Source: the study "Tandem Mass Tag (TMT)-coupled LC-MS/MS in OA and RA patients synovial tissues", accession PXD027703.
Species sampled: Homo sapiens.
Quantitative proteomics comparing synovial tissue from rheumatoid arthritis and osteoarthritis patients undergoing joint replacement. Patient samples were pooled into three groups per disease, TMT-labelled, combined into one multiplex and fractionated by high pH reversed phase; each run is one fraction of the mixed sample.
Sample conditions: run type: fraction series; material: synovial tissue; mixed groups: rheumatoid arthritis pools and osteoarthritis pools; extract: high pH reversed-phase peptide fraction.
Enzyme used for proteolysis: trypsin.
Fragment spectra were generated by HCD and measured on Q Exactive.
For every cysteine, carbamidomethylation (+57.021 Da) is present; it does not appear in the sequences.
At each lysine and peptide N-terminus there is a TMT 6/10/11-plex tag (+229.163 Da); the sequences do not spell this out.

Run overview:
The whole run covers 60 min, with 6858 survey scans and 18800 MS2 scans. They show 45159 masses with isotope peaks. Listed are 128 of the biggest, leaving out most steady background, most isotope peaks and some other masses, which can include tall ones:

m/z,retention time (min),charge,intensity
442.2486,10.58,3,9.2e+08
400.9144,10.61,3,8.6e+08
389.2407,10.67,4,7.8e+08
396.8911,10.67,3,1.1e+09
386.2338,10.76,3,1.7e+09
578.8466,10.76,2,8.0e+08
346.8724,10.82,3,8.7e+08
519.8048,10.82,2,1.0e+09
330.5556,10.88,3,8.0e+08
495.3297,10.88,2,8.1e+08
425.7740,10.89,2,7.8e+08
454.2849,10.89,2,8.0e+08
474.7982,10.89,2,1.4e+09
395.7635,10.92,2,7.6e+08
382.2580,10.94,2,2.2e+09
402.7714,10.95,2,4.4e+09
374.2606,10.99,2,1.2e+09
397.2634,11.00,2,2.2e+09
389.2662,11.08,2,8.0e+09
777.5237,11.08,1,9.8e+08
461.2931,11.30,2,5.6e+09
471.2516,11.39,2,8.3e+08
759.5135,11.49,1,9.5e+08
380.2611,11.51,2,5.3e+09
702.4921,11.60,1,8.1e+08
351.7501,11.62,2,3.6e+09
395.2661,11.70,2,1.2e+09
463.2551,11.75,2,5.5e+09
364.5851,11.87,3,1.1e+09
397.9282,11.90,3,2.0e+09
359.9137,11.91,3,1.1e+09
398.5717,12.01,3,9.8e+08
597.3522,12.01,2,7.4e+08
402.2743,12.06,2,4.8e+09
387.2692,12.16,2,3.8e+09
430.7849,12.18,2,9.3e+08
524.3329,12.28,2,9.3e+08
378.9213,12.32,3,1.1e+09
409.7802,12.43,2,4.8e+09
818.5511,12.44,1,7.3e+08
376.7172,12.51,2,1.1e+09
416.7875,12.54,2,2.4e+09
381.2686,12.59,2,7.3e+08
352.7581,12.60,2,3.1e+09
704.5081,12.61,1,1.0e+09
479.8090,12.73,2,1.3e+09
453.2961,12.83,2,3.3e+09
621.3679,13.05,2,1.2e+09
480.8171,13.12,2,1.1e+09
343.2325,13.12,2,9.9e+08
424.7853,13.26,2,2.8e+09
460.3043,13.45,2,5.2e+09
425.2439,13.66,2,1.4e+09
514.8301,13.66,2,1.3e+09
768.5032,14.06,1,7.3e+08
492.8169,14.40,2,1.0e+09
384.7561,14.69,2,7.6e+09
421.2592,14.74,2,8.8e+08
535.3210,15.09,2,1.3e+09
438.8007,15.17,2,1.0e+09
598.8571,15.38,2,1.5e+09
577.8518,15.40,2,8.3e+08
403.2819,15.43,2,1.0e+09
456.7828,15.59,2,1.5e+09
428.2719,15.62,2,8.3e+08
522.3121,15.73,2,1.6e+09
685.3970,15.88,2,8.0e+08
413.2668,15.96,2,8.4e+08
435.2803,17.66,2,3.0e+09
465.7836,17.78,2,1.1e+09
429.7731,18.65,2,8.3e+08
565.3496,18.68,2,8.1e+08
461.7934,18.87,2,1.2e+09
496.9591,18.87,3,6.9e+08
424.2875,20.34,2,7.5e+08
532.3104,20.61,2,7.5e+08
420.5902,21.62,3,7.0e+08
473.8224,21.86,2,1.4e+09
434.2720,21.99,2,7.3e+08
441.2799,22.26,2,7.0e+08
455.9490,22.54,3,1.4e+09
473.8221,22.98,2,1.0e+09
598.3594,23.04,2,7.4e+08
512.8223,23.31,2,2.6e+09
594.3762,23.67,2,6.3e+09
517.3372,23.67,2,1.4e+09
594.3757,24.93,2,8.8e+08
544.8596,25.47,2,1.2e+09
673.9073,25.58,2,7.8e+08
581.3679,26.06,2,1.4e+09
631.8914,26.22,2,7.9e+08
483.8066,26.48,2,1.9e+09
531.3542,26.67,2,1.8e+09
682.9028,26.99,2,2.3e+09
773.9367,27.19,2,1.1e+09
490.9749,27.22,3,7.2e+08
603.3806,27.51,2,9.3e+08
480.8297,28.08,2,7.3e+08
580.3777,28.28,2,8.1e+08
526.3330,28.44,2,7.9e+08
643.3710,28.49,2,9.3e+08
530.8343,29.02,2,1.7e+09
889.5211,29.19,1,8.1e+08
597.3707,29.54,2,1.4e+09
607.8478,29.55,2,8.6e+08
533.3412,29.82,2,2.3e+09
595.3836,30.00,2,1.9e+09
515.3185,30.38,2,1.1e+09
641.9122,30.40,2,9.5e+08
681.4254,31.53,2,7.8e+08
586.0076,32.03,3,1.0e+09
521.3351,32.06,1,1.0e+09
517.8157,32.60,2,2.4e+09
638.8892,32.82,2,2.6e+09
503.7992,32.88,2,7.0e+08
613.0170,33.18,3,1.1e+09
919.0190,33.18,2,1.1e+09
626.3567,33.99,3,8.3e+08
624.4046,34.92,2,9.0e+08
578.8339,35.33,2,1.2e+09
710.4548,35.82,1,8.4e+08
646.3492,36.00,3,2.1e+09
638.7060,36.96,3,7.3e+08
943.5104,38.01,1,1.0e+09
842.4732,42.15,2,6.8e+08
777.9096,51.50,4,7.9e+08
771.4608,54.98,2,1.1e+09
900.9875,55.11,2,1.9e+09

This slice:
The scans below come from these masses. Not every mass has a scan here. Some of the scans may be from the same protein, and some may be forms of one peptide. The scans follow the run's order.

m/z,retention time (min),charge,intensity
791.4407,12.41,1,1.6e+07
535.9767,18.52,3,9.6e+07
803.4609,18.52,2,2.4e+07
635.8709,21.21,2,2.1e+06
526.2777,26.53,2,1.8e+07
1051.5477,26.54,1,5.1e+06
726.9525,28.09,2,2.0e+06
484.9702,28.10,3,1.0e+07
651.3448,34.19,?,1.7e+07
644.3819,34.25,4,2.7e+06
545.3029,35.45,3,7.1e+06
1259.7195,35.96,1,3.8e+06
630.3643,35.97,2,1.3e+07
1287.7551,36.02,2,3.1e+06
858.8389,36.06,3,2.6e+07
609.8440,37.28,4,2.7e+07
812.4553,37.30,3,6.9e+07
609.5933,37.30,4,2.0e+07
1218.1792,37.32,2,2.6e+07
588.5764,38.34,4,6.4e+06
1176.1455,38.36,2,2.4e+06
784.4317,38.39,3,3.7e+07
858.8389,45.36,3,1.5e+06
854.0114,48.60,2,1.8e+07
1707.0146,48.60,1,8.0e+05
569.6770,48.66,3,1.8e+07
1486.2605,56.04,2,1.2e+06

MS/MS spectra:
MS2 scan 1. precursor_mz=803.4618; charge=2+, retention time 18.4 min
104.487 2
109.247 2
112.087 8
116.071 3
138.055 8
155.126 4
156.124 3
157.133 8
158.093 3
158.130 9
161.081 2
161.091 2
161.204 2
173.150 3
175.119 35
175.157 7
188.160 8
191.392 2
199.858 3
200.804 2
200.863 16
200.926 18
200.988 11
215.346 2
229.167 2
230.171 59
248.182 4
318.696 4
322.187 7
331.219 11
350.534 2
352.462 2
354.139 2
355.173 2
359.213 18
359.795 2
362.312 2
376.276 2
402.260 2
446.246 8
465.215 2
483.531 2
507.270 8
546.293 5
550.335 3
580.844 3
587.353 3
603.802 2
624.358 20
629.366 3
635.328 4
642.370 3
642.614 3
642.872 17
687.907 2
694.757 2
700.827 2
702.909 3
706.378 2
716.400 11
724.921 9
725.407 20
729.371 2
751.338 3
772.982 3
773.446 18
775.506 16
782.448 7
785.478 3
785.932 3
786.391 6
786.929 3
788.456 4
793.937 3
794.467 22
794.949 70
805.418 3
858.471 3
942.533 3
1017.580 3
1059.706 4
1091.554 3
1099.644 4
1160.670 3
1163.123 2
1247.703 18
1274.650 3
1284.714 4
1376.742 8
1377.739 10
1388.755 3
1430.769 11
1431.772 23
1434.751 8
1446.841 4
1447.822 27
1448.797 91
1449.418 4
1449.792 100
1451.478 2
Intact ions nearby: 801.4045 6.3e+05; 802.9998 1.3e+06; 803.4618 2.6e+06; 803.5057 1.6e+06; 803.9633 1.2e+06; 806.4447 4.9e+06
ID: ESKPAQGQFR
Confidence in the match: very likely
From: Collagen alpha-1(XIV) chain (COL14A1, Q05707)
Explained peaks:
- 112.087: immonium R-NH3
- 158.093: y_1-NH3
- 175.119: y_1
- 230.171: whole tag
- 322.187: y_2
- 331.219: a_1
- 359.213: b_1
- 446.246: b_2
- 507.270: y_4
- 550.335: b_6²⁺
- 580.844: y_8²⁺
- 624.358: y_9²⁺
- 635.328: y_5
- 642.872: b_8²⁺
- 716.400: b_9²⁺
- 775.506: a_3
- 785.478: b_3-H2O
- 786.391: y_7-NH3
- 794.467: precursor-H2O²⁺
- 794.949: precursor-NH3²⁺
- 1099.644: b_6
- 1160.670: y_8
- 1247.703: y_9
- 1284.714: b_8
- 1431.772: b_9

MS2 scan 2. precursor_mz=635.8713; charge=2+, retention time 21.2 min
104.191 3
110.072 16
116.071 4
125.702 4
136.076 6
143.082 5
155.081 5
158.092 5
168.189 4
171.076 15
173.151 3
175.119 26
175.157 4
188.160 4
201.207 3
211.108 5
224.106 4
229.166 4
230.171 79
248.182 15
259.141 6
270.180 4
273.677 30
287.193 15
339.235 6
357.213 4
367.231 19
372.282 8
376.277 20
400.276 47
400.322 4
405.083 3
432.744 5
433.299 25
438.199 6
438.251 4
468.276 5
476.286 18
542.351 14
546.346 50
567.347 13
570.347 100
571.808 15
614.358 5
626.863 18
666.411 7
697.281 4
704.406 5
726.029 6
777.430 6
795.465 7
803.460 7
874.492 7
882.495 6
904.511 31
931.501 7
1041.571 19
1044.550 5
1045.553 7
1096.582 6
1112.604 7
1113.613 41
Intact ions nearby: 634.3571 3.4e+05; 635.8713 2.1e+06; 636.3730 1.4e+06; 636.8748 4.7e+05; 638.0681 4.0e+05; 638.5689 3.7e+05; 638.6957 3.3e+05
ID: HTVVESLTR
Confidence in the match: near certain
From: Collagen alpha-1(XIV) chain (COL14A1, Q05707)
Explained peaks:
- 110.072: immonium H
- 158.092: y_1-NH3
- 175.119: y_1
- 230.171: whole tag
- 259.141: y_2-NH3
- 339.235: a_1
- 367.231: b_1
- 432.744: b_6-H2O²⁺
- 468.276: b_2
- 476.286: y_4
- 567.347: b_3
- 626.863: precursor-H2O²⁺
- 666.411: b_4
- 704.406: y_6
- 795.465: b_5
- 803.460: y_7
- 882.495: b_6
- 904.511: y_8

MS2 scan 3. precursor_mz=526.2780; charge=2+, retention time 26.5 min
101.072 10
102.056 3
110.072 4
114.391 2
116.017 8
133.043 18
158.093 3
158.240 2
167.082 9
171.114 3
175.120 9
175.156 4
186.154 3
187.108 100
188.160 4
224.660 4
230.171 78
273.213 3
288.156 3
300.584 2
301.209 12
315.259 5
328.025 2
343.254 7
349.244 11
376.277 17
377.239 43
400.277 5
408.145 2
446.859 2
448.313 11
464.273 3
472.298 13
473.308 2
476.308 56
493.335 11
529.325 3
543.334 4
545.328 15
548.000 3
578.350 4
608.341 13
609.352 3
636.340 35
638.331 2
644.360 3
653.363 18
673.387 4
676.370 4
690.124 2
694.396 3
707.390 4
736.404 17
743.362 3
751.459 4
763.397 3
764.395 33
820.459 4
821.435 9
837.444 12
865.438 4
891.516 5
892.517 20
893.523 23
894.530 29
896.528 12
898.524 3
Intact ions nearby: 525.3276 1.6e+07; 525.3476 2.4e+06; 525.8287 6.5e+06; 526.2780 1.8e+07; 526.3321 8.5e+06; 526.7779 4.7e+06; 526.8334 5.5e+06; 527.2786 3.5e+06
ID: FVCQTPA
Confidence in the match: very likely
From: Collagen alpha-1(XIV) chain (COL14A1, Q05707)
Explained peaks:
- 101.072: immonium Q
- 133.043: immonium C(cam)
- 187.108: y_2
- 230.171: whole tag
- 288.156: y_3
- 349.244: a_1
- 377.239: b_1
- 448.313: a_2
- 476.308: b_2
- 608.341: a_3
- 636.340: b_3
- 736.404: a_4
- 764.395: b_4
- 865.438: b_5

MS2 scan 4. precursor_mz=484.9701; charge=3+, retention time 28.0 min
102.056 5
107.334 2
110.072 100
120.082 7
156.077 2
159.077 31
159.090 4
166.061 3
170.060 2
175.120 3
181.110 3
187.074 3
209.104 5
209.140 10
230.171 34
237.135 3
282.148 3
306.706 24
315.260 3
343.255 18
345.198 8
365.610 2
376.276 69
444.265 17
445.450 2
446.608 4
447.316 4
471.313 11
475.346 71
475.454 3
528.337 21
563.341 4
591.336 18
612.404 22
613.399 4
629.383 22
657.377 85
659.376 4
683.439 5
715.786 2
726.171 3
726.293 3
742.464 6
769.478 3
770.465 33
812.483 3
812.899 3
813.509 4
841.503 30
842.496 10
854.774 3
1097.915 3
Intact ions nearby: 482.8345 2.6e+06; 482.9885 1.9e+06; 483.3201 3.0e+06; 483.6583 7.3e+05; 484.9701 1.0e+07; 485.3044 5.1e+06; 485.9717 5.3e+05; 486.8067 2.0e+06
ID: LQGEIAHVK
Confidence in the match: near certain
From: Keratin, type II cytoskeletal 2 epidermal (KRT2, P35908) (or a close relative), a common contaminant
Explained peaks:
- 102.056: immonium E
- 110.072: immonium H
- 159.077: int. GE-CO
- 181.110: int. AH-CO
- 187.074: int. GE
- 209.104: int. AH
- 209.140: int. HV-CO
- 230.171: whole tag
- 237.135: int. HV
- 306.706: y_3²⁺
- 315.260: a_1
- 343.255: b_1
- 376.276: y_1
- 471.313: b_2
- 475.346: y_2
- 528.337: b_3
- 612.404: y_3
- 629.383: a_4
- 657.377: b_4
- 683.439: y_4
- 742.464: a_5
- 770.465: b_5
- 813.509: a_6
- 841.503: b_6

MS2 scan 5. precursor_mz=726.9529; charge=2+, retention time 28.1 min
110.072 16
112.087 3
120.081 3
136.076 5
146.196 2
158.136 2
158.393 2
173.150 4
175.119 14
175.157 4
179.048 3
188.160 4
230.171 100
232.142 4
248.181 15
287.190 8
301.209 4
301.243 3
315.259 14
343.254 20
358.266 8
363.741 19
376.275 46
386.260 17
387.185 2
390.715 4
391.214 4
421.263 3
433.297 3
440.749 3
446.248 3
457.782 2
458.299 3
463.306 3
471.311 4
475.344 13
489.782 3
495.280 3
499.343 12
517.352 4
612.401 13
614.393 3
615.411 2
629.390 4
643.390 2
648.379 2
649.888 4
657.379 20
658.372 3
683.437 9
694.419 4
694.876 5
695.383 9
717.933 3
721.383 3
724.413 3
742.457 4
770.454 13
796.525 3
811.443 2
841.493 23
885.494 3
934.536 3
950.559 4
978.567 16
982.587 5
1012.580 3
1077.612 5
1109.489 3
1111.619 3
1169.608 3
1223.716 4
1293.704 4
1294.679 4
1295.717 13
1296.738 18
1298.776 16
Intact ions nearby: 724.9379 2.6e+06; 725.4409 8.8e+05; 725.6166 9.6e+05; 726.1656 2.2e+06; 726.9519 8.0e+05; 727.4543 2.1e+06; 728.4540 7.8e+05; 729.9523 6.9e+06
The same neutral mass as scan 4, in a different charge state and at about the same time. Recurring here: scan 4's b_2, b_4, b_5, b_6, y_1, y_2, y_3 and y_4.
ID: LQGEIAHVK
Confidence in the match: near certain
From: Keratin, type II cytoskeletal 2 epidermal (KRT2, P35908) (or a close relative), a common contaminant
Explained peaks:
- 110.072: immonium H
- 230.171: whole tag
- 315.259: a_1
- 343.254: b_1
- 358.266: y_1-H2O
- 376.275: y_1
- 471.311: b_2
- 475.344: y_2
- 489.782: b_7²⁺
- 612.401: y_3
- 657.379: b_4
- 683.437: y_4
- 717.933: precursor-H2O²⁺
- 770.454: b_5
- 796.525: y_5
- 841.493: b_6
- 950.559: a_7
- 978.567: b_7
- 982.587: y_7
- 1077.612: b_8

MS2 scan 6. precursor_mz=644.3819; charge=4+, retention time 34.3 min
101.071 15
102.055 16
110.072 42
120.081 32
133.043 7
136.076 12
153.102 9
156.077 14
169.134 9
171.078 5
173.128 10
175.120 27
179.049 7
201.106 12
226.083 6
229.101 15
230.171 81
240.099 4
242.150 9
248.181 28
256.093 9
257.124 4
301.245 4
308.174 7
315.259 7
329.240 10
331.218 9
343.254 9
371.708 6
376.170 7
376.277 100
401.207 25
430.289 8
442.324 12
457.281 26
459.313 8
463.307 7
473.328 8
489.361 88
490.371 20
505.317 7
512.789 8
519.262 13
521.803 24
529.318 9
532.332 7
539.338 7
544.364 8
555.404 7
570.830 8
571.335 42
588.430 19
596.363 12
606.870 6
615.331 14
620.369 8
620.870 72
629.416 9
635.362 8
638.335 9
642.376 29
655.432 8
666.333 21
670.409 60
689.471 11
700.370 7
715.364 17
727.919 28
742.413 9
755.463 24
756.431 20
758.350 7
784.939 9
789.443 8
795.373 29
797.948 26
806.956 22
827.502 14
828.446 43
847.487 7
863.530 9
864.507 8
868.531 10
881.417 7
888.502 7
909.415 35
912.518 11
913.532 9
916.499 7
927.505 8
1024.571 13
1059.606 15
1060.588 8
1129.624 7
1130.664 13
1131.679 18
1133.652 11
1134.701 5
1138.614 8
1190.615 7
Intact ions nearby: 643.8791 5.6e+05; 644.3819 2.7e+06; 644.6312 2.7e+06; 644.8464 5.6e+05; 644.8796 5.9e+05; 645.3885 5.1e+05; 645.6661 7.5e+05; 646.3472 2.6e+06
ID: GGKPDEVVVDGTVSSTVLK
Confidence in the match: near certain
From: Collagen alpha-1(XIV) chain (COL14A1, Q05707)
Explained peaks:
- 102.055: immonium E
- 230.171: whole tag
- 376.277: y_1
- 457.281: b_5²⁺
- 489.361: y_2
- 512.789: b_6-H2O²⁺
- 521.803: b_6²⁺
- 532.332: y_8²⁺
- 571.335: b_7²⁺
- 588.430: y_3
- 620.870: b_8²⁺
- 670.409: b_9²⁺
- 689.471: y_4
- 727.919: b_10²⁺
- 756.431: b_11²⁺
- 797.948: b_12-H2O²⁺
- 806.956: b_12²⁺
- 847.487: b_13-H2O²⁺
- 863.530: y_6
- 1024.571: b_6-H2O
Looks chimeric with: SDSFENPVLQQHFR (3+), giving y_1 175.120, b_3 519.262, b_4 666.333, y_5 715.364, b_5 795.373, y_6 828.446, b_6 909.415, y_9 1138.614

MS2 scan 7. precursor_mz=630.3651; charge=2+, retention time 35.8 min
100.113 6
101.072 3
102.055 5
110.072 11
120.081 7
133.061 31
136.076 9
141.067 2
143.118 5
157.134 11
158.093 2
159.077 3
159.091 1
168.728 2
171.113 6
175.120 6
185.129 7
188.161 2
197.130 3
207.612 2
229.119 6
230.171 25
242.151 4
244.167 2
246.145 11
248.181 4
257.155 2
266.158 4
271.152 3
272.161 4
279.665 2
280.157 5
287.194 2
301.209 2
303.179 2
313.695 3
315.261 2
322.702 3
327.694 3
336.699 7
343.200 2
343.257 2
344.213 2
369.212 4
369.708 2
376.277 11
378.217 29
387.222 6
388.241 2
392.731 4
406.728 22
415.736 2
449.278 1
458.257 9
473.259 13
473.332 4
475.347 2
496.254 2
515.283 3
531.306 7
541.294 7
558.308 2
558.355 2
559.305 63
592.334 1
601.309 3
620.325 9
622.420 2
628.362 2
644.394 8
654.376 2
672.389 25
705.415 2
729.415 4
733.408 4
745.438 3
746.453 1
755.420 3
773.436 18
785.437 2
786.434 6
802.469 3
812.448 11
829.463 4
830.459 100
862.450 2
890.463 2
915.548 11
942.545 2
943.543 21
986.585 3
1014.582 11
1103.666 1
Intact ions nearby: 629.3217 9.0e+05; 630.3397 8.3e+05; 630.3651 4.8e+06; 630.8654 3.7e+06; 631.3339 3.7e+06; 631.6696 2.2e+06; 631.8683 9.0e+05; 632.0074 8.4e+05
ID: GGNTLTGLALN
Confidence in the match: near certain
From: Collagen alpha-1(XIV) chain (COL14A1, Q05707)
Explained peaks:
- 133.061: y_1
- 141.067: int. TG-H2O
- 143.118: int. GL-CO
- 157.134: int. LA-CO
- 159.077: int. TG
- 171.113: int. GL
- 185.129: int. LA
- 229.119: y_2-NH3
- 230.171: whole tag
- 242.151: int. GLA
- 246.145: y_2
- 272.161: int. LTG
- 287.194: b_1
- 343.200: int. TGLA
- 344.213: b_2
- 458.257: b_3
- 531.306: a_4
- 541.294: b_4-H2O
- 559.305: b_4
- 644.394: a_5
- 654.376: b_5-H2O
- 672.389: b_5
- 745.438: a_6
- 755.420: b_6-H2O
- 773.436: b_6
- 785.437: y_8-NH3
- 802.469: y_8
- 812.448: b_7-H2O
- 830.459: b_7
- 915.548: a_8
- 943.543: b_8
- 986.585: a_9
- 1014.582: b_9

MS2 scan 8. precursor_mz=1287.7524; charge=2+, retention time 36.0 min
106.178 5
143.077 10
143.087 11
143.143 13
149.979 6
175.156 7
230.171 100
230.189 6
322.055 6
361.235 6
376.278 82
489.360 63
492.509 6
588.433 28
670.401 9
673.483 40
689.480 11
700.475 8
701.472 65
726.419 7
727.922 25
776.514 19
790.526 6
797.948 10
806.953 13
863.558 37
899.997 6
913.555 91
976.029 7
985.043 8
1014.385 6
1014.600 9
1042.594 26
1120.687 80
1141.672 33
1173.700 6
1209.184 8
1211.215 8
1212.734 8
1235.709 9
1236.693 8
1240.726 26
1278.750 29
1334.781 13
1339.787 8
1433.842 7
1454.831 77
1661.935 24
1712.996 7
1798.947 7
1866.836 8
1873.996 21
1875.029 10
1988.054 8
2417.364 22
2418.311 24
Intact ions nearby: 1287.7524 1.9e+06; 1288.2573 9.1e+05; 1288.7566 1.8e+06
The same neutral mass as scan 6, at another charge, but 2 min later. Recurring here: scan 6's b_9²⁺, b_10²⁺, b_12²⁺, y_1, y_2, y_3 and y_4.
ID: GGKPDEVVVDGTVSSTVLK
Confidence in the match: near certain
From: Collagen alpha-1(XIV) chain (COL14A1, Q05707)
Explained peaks:
- 230.171: whole tag
- 376.278: y_1
- 489.360: y_2
- 588.433: y_3
- 670.401: b_9²⁺
- 673.483: a_3
- 689.480: y_4
- 701.472: b_3
- 727.922: b_10²⁺
- 776.514: y_5
- 797.948: b_12-H2O²⁺
- 806.953: b_12²⁺
- 899.997: b_14²⁺
- 913.555: b_5
- 985.043: b_16-H2O²⁺
- 1014.600: a_6
- 1042.594: b_6
- 1120.687: y_9
- 1141.672: b_7
- 1212.734: a_8
- 1235.709: y_10
- 1240.726: b_8
- 1278.750: precursor-H2O²⁺
- 1334.781: y_11
- 1339.787: b_9
- 1433.842: y_12
- 1454.831: b_10
- 1661.935: y_14

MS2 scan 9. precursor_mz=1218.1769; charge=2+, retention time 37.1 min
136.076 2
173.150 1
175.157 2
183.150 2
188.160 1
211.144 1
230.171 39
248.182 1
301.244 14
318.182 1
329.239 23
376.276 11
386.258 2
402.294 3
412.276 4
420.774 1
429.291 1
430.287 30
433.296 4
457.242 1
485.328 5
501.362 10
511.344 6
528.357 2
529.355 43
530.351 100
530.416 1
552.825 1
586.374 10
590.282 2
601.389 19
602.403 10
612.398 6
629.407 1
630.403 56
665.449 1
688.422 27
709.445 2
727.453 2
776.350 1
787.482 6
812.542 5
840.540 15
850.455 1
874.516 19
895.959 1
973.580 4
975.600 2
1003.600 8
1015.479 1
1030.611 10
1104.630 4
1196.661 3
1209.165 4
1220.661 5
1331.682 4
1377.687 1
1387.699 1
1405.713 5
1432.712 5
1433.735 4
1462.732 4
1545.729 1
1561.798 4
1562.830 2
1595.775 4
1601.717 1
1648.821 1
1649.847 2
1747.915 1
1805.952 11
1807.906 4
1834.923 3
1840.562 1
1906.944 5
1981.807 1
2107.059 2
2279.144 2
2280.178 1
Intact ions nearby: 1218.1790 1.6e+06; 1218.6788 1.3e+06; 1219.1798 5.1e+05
ID: VTVTPIYTDGEGVSVSAPGK
Confidence in the match: near certain
From: Collagen alpha-1(XIV) chain (COL14A1, Q05707)
Explained peaks:
- 136.076: immonium Y
- 183.150: int. PI-CO
- 211.144: int. PI
- 230.171: whole tag
- 301.244: a_1
- 329.239: b_1
- 376.276: y_1
- 402.294: a_2
- 412.276: b_2-H2O
- 430.287: b_2
- 433.296: y_2
- 501.362: a_3
- 511.344: b_3-H2O
- 529.355: b_3
- 530.351: y_3
- 590.282: int. PIYTD
- 601.389: y_4
- 612.398: b_4-H2O
- 630.403: b_4
- 688.422: y_5
- 709.445: b_5-H2O
- 727.453: b_5
- 787.482: y_6
- 812.542: a_6
- 840.540: b_6
- 874.516: y_7
- 973.580: y_8
- 1003.600: b_7
- 1030.611: y_9
- 1209.165: precursor-H2O²⁺
- 1331.682: y_12
- 1747.915: b_15
- 1805.952: y_16

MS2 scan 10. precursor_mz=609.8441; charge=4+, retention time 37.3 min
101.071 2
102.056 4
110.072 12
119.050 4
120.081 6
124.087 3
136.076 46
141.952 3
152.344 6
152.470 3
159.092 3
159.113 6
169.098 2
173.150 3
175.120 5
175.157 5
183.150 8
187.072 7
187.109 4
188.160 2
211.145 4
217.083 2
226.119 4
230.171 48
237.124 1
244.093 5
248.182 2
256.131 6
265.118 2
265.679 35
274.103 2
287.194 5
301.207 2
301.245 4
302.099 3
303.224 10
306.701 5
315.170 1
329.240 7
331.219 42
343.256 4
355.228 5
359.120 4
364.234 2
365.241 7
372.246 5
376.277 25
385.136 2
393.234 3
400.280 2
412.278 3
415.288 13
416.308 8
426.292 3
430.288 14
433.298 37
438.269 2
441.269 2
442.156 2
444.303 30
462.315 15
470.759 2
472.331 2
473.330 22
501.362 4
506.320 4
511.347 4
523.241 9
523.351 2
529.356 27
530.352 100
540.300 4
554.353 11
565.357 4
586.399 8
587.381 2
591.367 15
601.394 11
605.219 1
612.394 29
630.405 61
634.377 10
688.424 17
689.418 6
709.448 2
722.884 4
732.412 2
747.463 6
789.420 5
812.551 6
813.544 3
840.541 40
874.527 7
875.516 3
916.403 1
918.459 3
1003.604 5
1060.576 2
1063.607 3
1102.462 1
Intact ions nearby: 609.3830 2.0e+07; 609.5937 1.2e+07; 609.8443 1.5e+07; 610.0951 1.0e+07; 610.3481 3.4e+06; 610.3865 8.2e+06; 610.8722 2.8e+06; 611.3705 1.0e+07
ID: VTVTPIYTDGEGVSVSAPGK selected as M+1
Confidence in the match: near certain
From: Collagen alpha-1(XIV) chain (COL14A1, Q05707)
Explained peaks:
- 102.056: immonium E
- 136.076: immonium Y
- 159.113: int. VS-CO
- 169.098: int. AP
- 183.150: int. PI-CO
- 187.072: int. GE
- 187.109: int. VS
- 211.145: int. PI
- 217.083: int. TD
- 226.119: int. APG
- 230.171: whole tag
- 237.124: int. YT-CO
- 244.093: int. GEG
- 256.131: int. SAP
- 265.118: int. YT
- 265.679: y_3²⁺
- 274.103: int. TDG
- 301.245: a_1
- 302.099: int. DGE
- 329.240: b_1
- 359.120: int. DGEG
- 376.277: y_1
- 412.278: b_2-H2O
- 415.288: y_2-H2O
- 430.288: b_2
- 433.298: y_2
- 501.362: a_3
- 511.347: b_3-H2O
- 529.356: b_3
- 530.352: y_3
- 601.394: y_4
- 612.394: b_4-H2O
- 630.405: b_4
- 688.424: y_5
- 709.448: b_5-H2O
- 812.551: a_6
- 840.541: b_6
- 874.527: y_7
- 1003.604: b_7

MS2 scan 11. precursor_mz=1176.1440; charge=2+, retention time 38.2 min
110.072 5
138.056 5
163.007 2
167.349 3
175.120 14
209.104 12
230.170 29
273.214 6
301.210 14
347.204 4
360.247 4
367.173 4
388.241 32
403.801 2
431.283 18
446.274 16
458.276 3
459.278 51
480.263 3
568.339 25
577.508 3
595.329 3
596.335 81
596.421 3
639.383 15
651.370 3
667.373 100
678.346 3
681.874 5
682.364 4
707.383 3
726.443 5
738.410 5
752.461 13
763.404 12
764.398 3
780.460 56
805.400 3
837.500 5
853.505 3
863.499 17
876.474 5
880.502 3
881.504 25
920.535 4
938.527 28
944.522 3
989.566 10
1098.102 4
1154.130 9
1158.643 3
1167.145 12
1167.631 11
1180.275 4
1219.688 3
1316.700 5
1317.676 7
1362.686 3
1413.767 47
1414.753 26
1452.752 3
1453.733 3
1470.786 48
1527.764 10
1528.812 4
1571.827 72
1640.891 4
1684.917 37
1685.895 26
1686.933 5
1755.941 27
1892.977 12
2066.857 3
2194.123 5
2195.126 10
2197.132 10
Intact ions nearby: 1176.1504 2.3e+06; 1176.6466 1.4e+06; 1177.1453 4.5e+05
ID: ASAHAITGPPTELITSEVTAR
Confidence in the match: near certain
From: Collagen alpha-1(XIV) chain (COL14A1, Q05707)
Explained peaks:
- 110.072: immonium H
- 175.120: y_1
- 209.104: int. AH
- 230.170: whole tag
- 273.214: a_1
- 301.210: b_1
- 347.204: y_3
- 360.247: a_2
- 367.173: int. SAHA
- 388.241: b_2
- 431.283: a_3
- 446.274: y_4
- 459.278: b_3
- 568.339: a_4
- 596.335: b_4
- 639.383: a_5
- 651.370: int. PPTELI
- 667.373: b_5
- 681.874: b_12²⁺
- 707.383: y_13²⁺
- 738.410: b_13²⁺
- 752.461: a_6
- 763.404: y_7
- 780.460: b_6
- 863.499: b_7-H2O
- 876.474: y_8
- 881.504: b_7
- 938.527: b_8
- 944.522: b_17-H2O²⁺
- 989.566: y_9
- 1167.145: precursor-H2O²⁺
- 1167.631: precursor-NH3²⁺
- 1316.700: y_12
- 1413.767: y_13
- 1452.752: y_14-H2O
- 1470.786: y_14
- 1571.827: y_15
- 1684.917: y_16
- 1755.941: y_17

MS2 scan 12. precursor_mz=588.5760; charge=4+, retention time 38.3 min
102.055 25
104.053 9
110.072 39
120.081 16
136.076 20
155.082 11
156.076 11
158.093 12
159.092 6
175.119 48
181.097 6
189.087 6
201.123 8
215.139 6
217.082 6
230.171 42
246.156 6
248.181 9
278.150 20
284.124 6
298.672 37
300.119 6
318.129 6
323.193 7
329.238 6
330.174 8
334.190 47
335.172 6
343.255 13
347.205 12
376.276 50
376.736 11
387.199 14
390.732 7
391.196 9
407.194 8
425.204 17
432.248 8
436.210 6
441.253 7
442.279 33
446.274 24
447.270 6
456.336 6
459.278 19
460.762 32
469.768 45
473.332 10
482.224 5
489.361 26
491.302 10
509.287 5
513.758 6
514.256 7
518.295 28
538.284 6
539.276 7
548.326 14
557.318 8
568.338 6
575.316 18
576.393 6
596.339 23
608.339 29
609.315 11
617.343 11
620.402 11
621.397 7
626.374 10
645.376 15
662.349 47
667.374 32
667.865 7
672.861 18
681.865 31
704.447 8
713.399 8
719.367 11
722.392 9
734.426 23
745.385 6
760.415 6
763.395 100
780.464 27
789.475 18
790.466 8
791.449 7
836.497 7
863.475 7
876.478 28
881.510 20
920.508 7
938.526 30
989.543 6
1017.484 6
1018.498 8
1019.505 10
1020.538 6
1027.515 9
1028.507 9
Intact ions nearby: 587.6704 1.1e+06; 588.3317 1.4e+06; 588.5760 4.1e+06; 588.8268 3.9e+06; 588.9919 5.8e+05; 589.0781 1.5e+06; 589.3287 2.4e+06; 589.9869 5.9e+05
Same neutral mass as scan 11, at another charge and at about the same time. Shared peaks include that scan's b_7, b_8, b_12²⁺, y_1, y_3, y_4, y_7 and y_8.
ID: ASAHAITGPPTELITSEVTAR
Confidence in the match: near certain
From: Collagen alpha-1(XIV) chain (COL14A1, Q05707)
Explained peaks:
- 102.055: immonium E
- 110.072: immonium H
- 155.082: int. GP
- 158.093: y_1-NH3
- 175.119: y_1
- 189.087: int. TS
- 201.123: int. VT
- 215.139: int. IT
- 217.082: int. SE
- 230.171: whole tag
- 246.156: y_2
- 298.672: b_4²⁺
- 300.119: int. TSE-H2O
- 318.129: int. TSE
- 330.174: y_3-NH3
- 334.190: b_5²⁺
- 347.205: y_3
- 390.732: b_6²⁺
- 425.204: int. PPTE
- 432.248: b_7-H2O²⁺
- 441.253: b_7²⁺
- 446.274: y_4
- 459.278: b_3
- 460.762: b_8-H2O²⁺
- 469.768: b_8²⁺
- 509.287: b_9-H2O²⁺
- 518.295: b_9²⁺
- 538.284: int. PPTEL
- 568.338: a_4
- 575.316: y_5
- 596.339: b_4
- 608.339: b_11-H2O²⁺
- 617.343: b_11²⁺
- 662.349: y_6
- 667.374: b_5
- 672.861: b_12-H2O²⁺
- 681.865: b_12²⁺
- 745.385: y_7-H2O
- 763.395: y_7
- 780.464: b_6
- 876.478: y_8
- 881.510: b_7
- 920.508: b_8-H2O
- 938.526: b_8

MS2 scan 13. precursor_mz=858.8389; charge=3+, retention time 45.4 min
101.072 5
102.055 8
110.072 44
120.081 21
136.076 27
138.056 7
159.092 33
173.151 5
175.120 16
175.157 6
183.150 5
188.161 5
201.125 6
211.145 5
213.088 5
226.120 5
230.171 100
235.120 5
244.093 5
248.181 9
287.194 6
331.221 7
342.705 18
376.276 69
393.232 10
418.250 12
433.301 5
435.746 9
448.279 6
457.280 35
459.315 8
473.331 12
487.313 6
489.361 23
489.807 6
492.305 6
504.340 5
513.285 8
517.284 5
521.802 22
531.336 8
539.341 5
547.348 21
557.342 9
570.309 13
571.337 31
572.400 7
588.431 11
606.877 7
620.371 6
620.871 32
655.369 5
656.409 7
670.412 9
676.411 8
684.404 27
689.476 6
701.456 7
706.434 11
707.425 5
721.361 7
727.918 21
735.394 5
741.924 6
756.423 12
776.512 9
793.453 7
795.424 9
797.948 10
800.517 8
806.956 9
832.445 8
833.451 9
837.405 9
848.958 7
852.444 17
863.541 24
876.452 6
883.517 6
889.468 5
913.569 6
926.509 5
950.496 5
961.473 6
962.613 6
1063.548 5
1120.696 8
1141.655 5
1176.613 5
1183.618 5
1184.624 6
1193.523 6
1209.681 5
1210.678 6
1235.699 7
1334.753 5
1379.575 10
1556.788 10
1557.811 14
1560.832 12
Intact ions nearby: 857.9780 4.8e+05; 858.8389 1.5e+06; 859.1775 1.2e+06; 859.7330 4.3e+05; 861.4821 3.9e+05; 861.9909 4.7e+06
The same neutral mass as scan 6, at another charge, but 11 min later. Recurring here: scan 6's b_10²⁺, b_11²⁺, b_12²⁺, y_1, y_2, y_3, y_4 and y_6.
ID: GGKPDEVVVDGTVSSTVLK
Confidence in the match: near certain
From: Collagen alpha-1(XIV) chain (COL14A1, Q05707)
Explained peaks:
- 102.055: immonium E
- 230.171: whole tag
- 287.194: b_1
- 376.276: y_1
- 448.279: b_5-H2O²⁺
- 457.280: b_5²⁺
- 489.361: y_2
- 513.285: b_6-NH3²⁺
- 521.802: b_6²⁺
- 571.337: b_7²⁺
- 588.431: y_3
- 620.871: b_8²⁺
- 670.412: b_9²⁺
- 689.476: y_4
- 727.918: b_10²⁺
- 756.423: b_11²⁺
- 776.512: y_5
- 797.948: b_12-H2O²⁺
- 806.956: b_12²⁺
- 863.541: y_6
- 962.613: y_7
- 1120.696: y_9
- 1141.655: b_7
- 1235.699: y_10

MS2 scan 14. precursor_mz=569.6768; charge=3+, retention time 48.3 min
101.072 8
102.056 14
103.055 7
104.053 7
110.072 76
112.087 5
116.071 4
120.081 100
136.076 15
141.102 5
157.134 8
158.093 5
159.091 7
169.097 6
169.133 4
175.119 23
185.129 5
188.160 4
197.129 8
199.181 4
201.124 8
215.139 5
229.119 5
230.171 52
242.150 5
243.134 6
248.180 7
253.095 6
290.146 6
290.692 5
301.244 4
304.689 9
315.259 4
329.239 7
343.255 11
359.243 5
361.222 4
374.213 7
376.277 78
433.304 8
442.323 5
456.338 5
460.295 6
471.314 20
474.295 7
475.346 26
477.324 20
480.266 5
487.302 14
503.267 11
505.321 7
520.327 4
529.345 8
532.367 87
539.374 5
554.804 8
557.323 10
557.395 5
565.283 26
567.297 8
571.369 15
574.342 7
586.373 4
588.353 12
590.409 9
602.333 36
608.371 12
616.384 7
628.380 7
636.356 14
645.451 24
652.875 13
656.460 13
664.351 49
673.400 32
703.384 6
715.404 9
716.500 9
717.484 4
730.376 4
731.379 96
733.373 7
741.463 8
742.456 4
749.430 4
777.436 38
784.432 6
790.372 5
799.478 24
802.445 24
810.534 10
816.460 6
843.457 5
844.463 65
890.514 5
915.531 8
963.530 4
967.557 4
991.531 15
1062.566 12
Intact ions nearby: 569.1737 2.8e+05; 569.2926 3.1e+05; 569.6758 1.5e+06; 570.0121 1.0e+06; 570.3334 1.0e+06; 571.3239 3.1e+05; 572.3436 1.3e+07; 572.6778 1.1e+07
ID: ESGVELFAIGVK
Confidence in the match: near certain
From: Collagen alpha-1(XIV) chain (COL14A1, Q05707)
Explained peaks:
- 102.056: immonium E
- 120.081: immonium F
- 230.171: whole tag
- 242.150: int. AIG
- 376.277: y_1
- 475.346: y_2
- 503.267: b_3
- 532.367: y_3
- 574.342: a_4
- 602.333: b_4
- 645.451: y_4
- 703.384: a_5
- 731.379: b_5
- 844.463: b_6
- 991.531: b_7
- 1062.566: b_8

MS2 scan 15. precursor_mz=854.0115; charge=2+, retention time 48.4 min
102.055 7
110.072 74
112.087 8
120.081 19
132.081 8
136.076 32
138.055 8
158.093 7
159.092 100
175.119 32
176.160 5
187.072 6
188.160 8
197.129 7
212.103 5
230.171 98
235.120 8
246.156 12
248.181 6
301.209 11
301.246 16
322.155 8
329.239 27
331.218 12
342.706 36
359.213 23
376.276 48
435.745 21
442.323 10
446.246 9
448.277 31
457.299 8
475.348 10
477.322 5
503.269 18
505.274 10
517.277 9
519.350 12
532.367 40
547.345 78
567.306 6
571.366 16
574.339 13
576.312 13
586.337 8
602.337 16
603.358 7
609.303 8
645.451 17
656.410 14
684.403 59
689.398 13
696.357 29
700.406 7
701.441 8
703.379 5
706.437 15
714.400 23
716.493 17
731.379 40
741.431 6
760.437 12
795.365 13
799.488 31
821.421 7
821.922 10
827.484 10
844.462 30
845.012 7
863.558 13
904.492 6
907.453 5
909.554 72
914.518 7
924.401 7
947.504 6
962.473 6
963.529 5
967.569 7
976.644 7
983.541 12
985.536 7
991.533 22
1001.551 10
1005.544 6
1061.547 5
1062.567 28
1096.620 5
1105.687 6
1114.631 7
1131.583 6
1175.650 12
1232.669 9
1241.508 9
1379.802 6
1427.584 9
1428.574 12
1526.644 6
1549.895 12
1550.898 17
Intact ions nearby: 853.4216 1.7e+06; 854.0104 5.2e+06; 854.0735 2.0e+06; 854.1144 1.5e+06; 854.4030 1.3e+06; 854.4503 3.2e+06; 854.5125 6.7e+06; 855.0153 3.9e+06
Same neutral mass as scan 14, in a different charge state and at about the same time. Shared peaks include scan 14's b_5, b_6, b_7, b_8, y_1, y_2, y_3 and y_4.
ID: ESGVELFAIGVK
Confidence in the match: near certain
From: Collagen alpha-1(XIV) chain (COL14A1, Q05707)
Explained peaks:
- 102.055: immonium E
- 120.081: immonium F
- 230.171: whole tag
- 331.218: a_1
- 359.213: b_1
- 376.276: y_1
- 446.246: b_2
- 475.348: y_2
- 503.269: b_3
- 532.367: y_3
- 574.339: a_4
- 602.337: b_4
- 645.451: y_4
- 716.493: y_5
- 731.379: b_5
- 844.462: b_6
- 845.012: precursor-H2O²⁺
- 863.558: y_6
- 976.644: y_7
- 991.533: b_7
- 1062.567: b_8
- 1105.687: y_8
- 1175.650: b_9
- 1232.669: b_10

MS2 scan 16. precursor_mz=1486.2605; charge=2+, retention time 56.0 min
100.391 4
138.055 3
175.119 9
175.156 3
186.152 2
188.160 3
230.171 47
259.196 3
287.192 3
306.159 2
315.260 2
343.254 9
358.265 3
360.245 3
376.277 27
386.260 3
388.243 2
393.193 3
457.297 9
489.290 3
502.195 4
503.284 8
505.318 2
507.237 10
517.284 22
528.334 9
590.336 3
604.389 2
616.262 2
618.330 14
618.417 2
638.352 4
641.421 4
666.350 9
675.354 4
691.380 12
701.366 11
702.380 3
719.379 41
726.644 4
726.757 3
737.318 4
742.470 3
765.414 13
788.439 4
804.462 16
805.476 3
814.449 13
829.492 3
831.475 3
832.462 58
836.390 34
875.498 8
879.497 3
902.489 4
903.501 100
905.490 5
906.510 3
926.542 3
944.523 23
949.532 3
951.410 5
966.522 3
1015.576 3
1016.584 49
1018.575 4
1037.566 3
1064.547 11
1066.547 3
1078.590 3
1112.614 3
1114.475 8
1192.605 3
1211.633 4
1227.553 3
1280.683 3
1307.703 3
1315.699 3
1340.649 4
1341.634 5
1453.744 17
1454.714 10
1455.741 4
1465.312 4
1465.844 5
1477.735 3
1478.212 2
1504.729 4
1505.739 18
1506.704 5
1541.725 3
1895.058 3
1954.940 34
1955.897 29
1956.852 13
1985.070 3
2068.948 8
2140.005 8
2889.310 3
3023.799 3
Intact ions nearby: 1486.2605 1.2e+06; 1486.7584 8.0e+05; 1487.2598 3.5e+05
ID: GTETTLALPMASDLLLYDVTENSMR selected as M+1
Confidence in the match: near certain
From: Collagen alpha-1(XIV) chain (COL14A1, Q05707)
Explained peaks:
- 175.119: y_1
- 230.171: whole tag
- 259.196: a_1
- 287.192: b_1
- 306.159: y_2
- 360.245: a_2
- 388.243: b_2
- 393.193: y_3
- 489.290: a_3
- 502.195: int. PMASD
- 507.237: y_4
- 517.284: b_3
- 590.336: a_4
- 618.330: b_4
- 691.380: a_5
- 701.366: b_5-H2O
- 719.379: b_5
- 737.318: y_6
- 804.462: a_6
- 814.449: b_6-H2O
- 832.462: b_6
- 836.390: y_7
- 903.501: b_7
- 951.410: y_8
- 1016.584: b_8
- 1114.475: y_9
- 1227.553: y_10
- 1315.699: b_11
- 1340.649: y_11
- 1453.744: y_12
- 1954.940: y_17

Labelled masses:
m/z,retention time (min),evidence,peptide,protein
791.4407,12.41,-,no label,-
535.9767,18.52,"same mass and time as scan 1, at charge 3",ESKPAQGQFR,COL14A1
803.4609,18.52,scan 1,ESKPAQGQFR,COL14A1
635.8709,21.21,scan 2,HTVVESLTR,COL14A1
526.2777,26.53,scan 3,FVCQTPA,COL14A1
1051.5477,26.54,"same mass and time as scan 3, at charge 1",FVCQTPA,COL14A1
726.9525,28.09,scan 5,LQGEIAHVK,"KRT2 (or a close relative), a contaminant"
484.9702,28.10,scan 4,LQGEIAHVK,"KRT2 (or a close relative), a contaminant"
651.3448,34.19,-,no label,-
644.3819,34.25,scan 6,GGKPDEVVVDGTVSSTVLK,COL14A1
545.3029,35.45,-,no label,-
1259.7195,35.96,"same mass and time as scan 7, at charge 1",GGNTLTGLALN,COL14A1
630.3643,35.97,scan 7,GGNTLTGLALN,COL14A1
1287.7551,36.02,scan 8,GGKPDEVVVDGTVSSTVLK,COL14A1
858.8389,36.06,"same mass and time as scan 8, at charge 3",GGKPDEVVVDGTVSSTVLK,COL14A1
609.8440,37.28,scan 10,VTVTPIYTDGEGVSVSAPGK selected as M+1,COL14A1
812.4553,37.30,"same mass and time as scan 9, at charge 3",VTVTPIYTDGEGVSVSAPGK,COL14A1
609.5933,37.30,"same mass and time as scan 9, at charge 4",VTVTPIYTDGEGVSVSAPGK,COL14A1
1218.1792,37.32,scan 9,VTVTPIYTDGEGVSVSAPGK,COL14A1
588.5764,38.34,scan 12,ASAHAITGPPTELITSEVTAR,COL14A1
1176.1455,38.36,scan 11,ASAHAITGPPTELITSEVTAR,COL14A1
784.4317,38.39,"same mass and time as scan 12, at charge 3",ASAHAITGPPTELITSEVTAR,COL14A1
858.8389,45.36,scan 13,GGKPDEVVVDGTVSSTVLK,COL14A1
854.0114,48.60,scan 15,ESGVELFAIGVK,COL14A1
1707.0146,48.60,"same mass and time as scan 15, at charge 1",ESGVELFAIGVK,COL14A1
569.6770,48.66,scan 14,ESGVELFAIGVK,COL14A1
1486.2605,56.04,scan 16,GTETTLALPMASDLLLYDVTENSMR selected as M+1,COL14A1

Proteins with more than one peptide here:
- Scans 1, 2, 3, 6, 7, 8, 9, 10, 11, 12, 13, 14, 15 and 16: 9 peptides of Collagen alpha-1(XIV) chain (COL14A1, Q05707). These scans cover residues 107-116, 149-155, 232-242, 284-295, 324-332, 347-367, 392-410, 436-460 and 806-825 of its 1796 residues.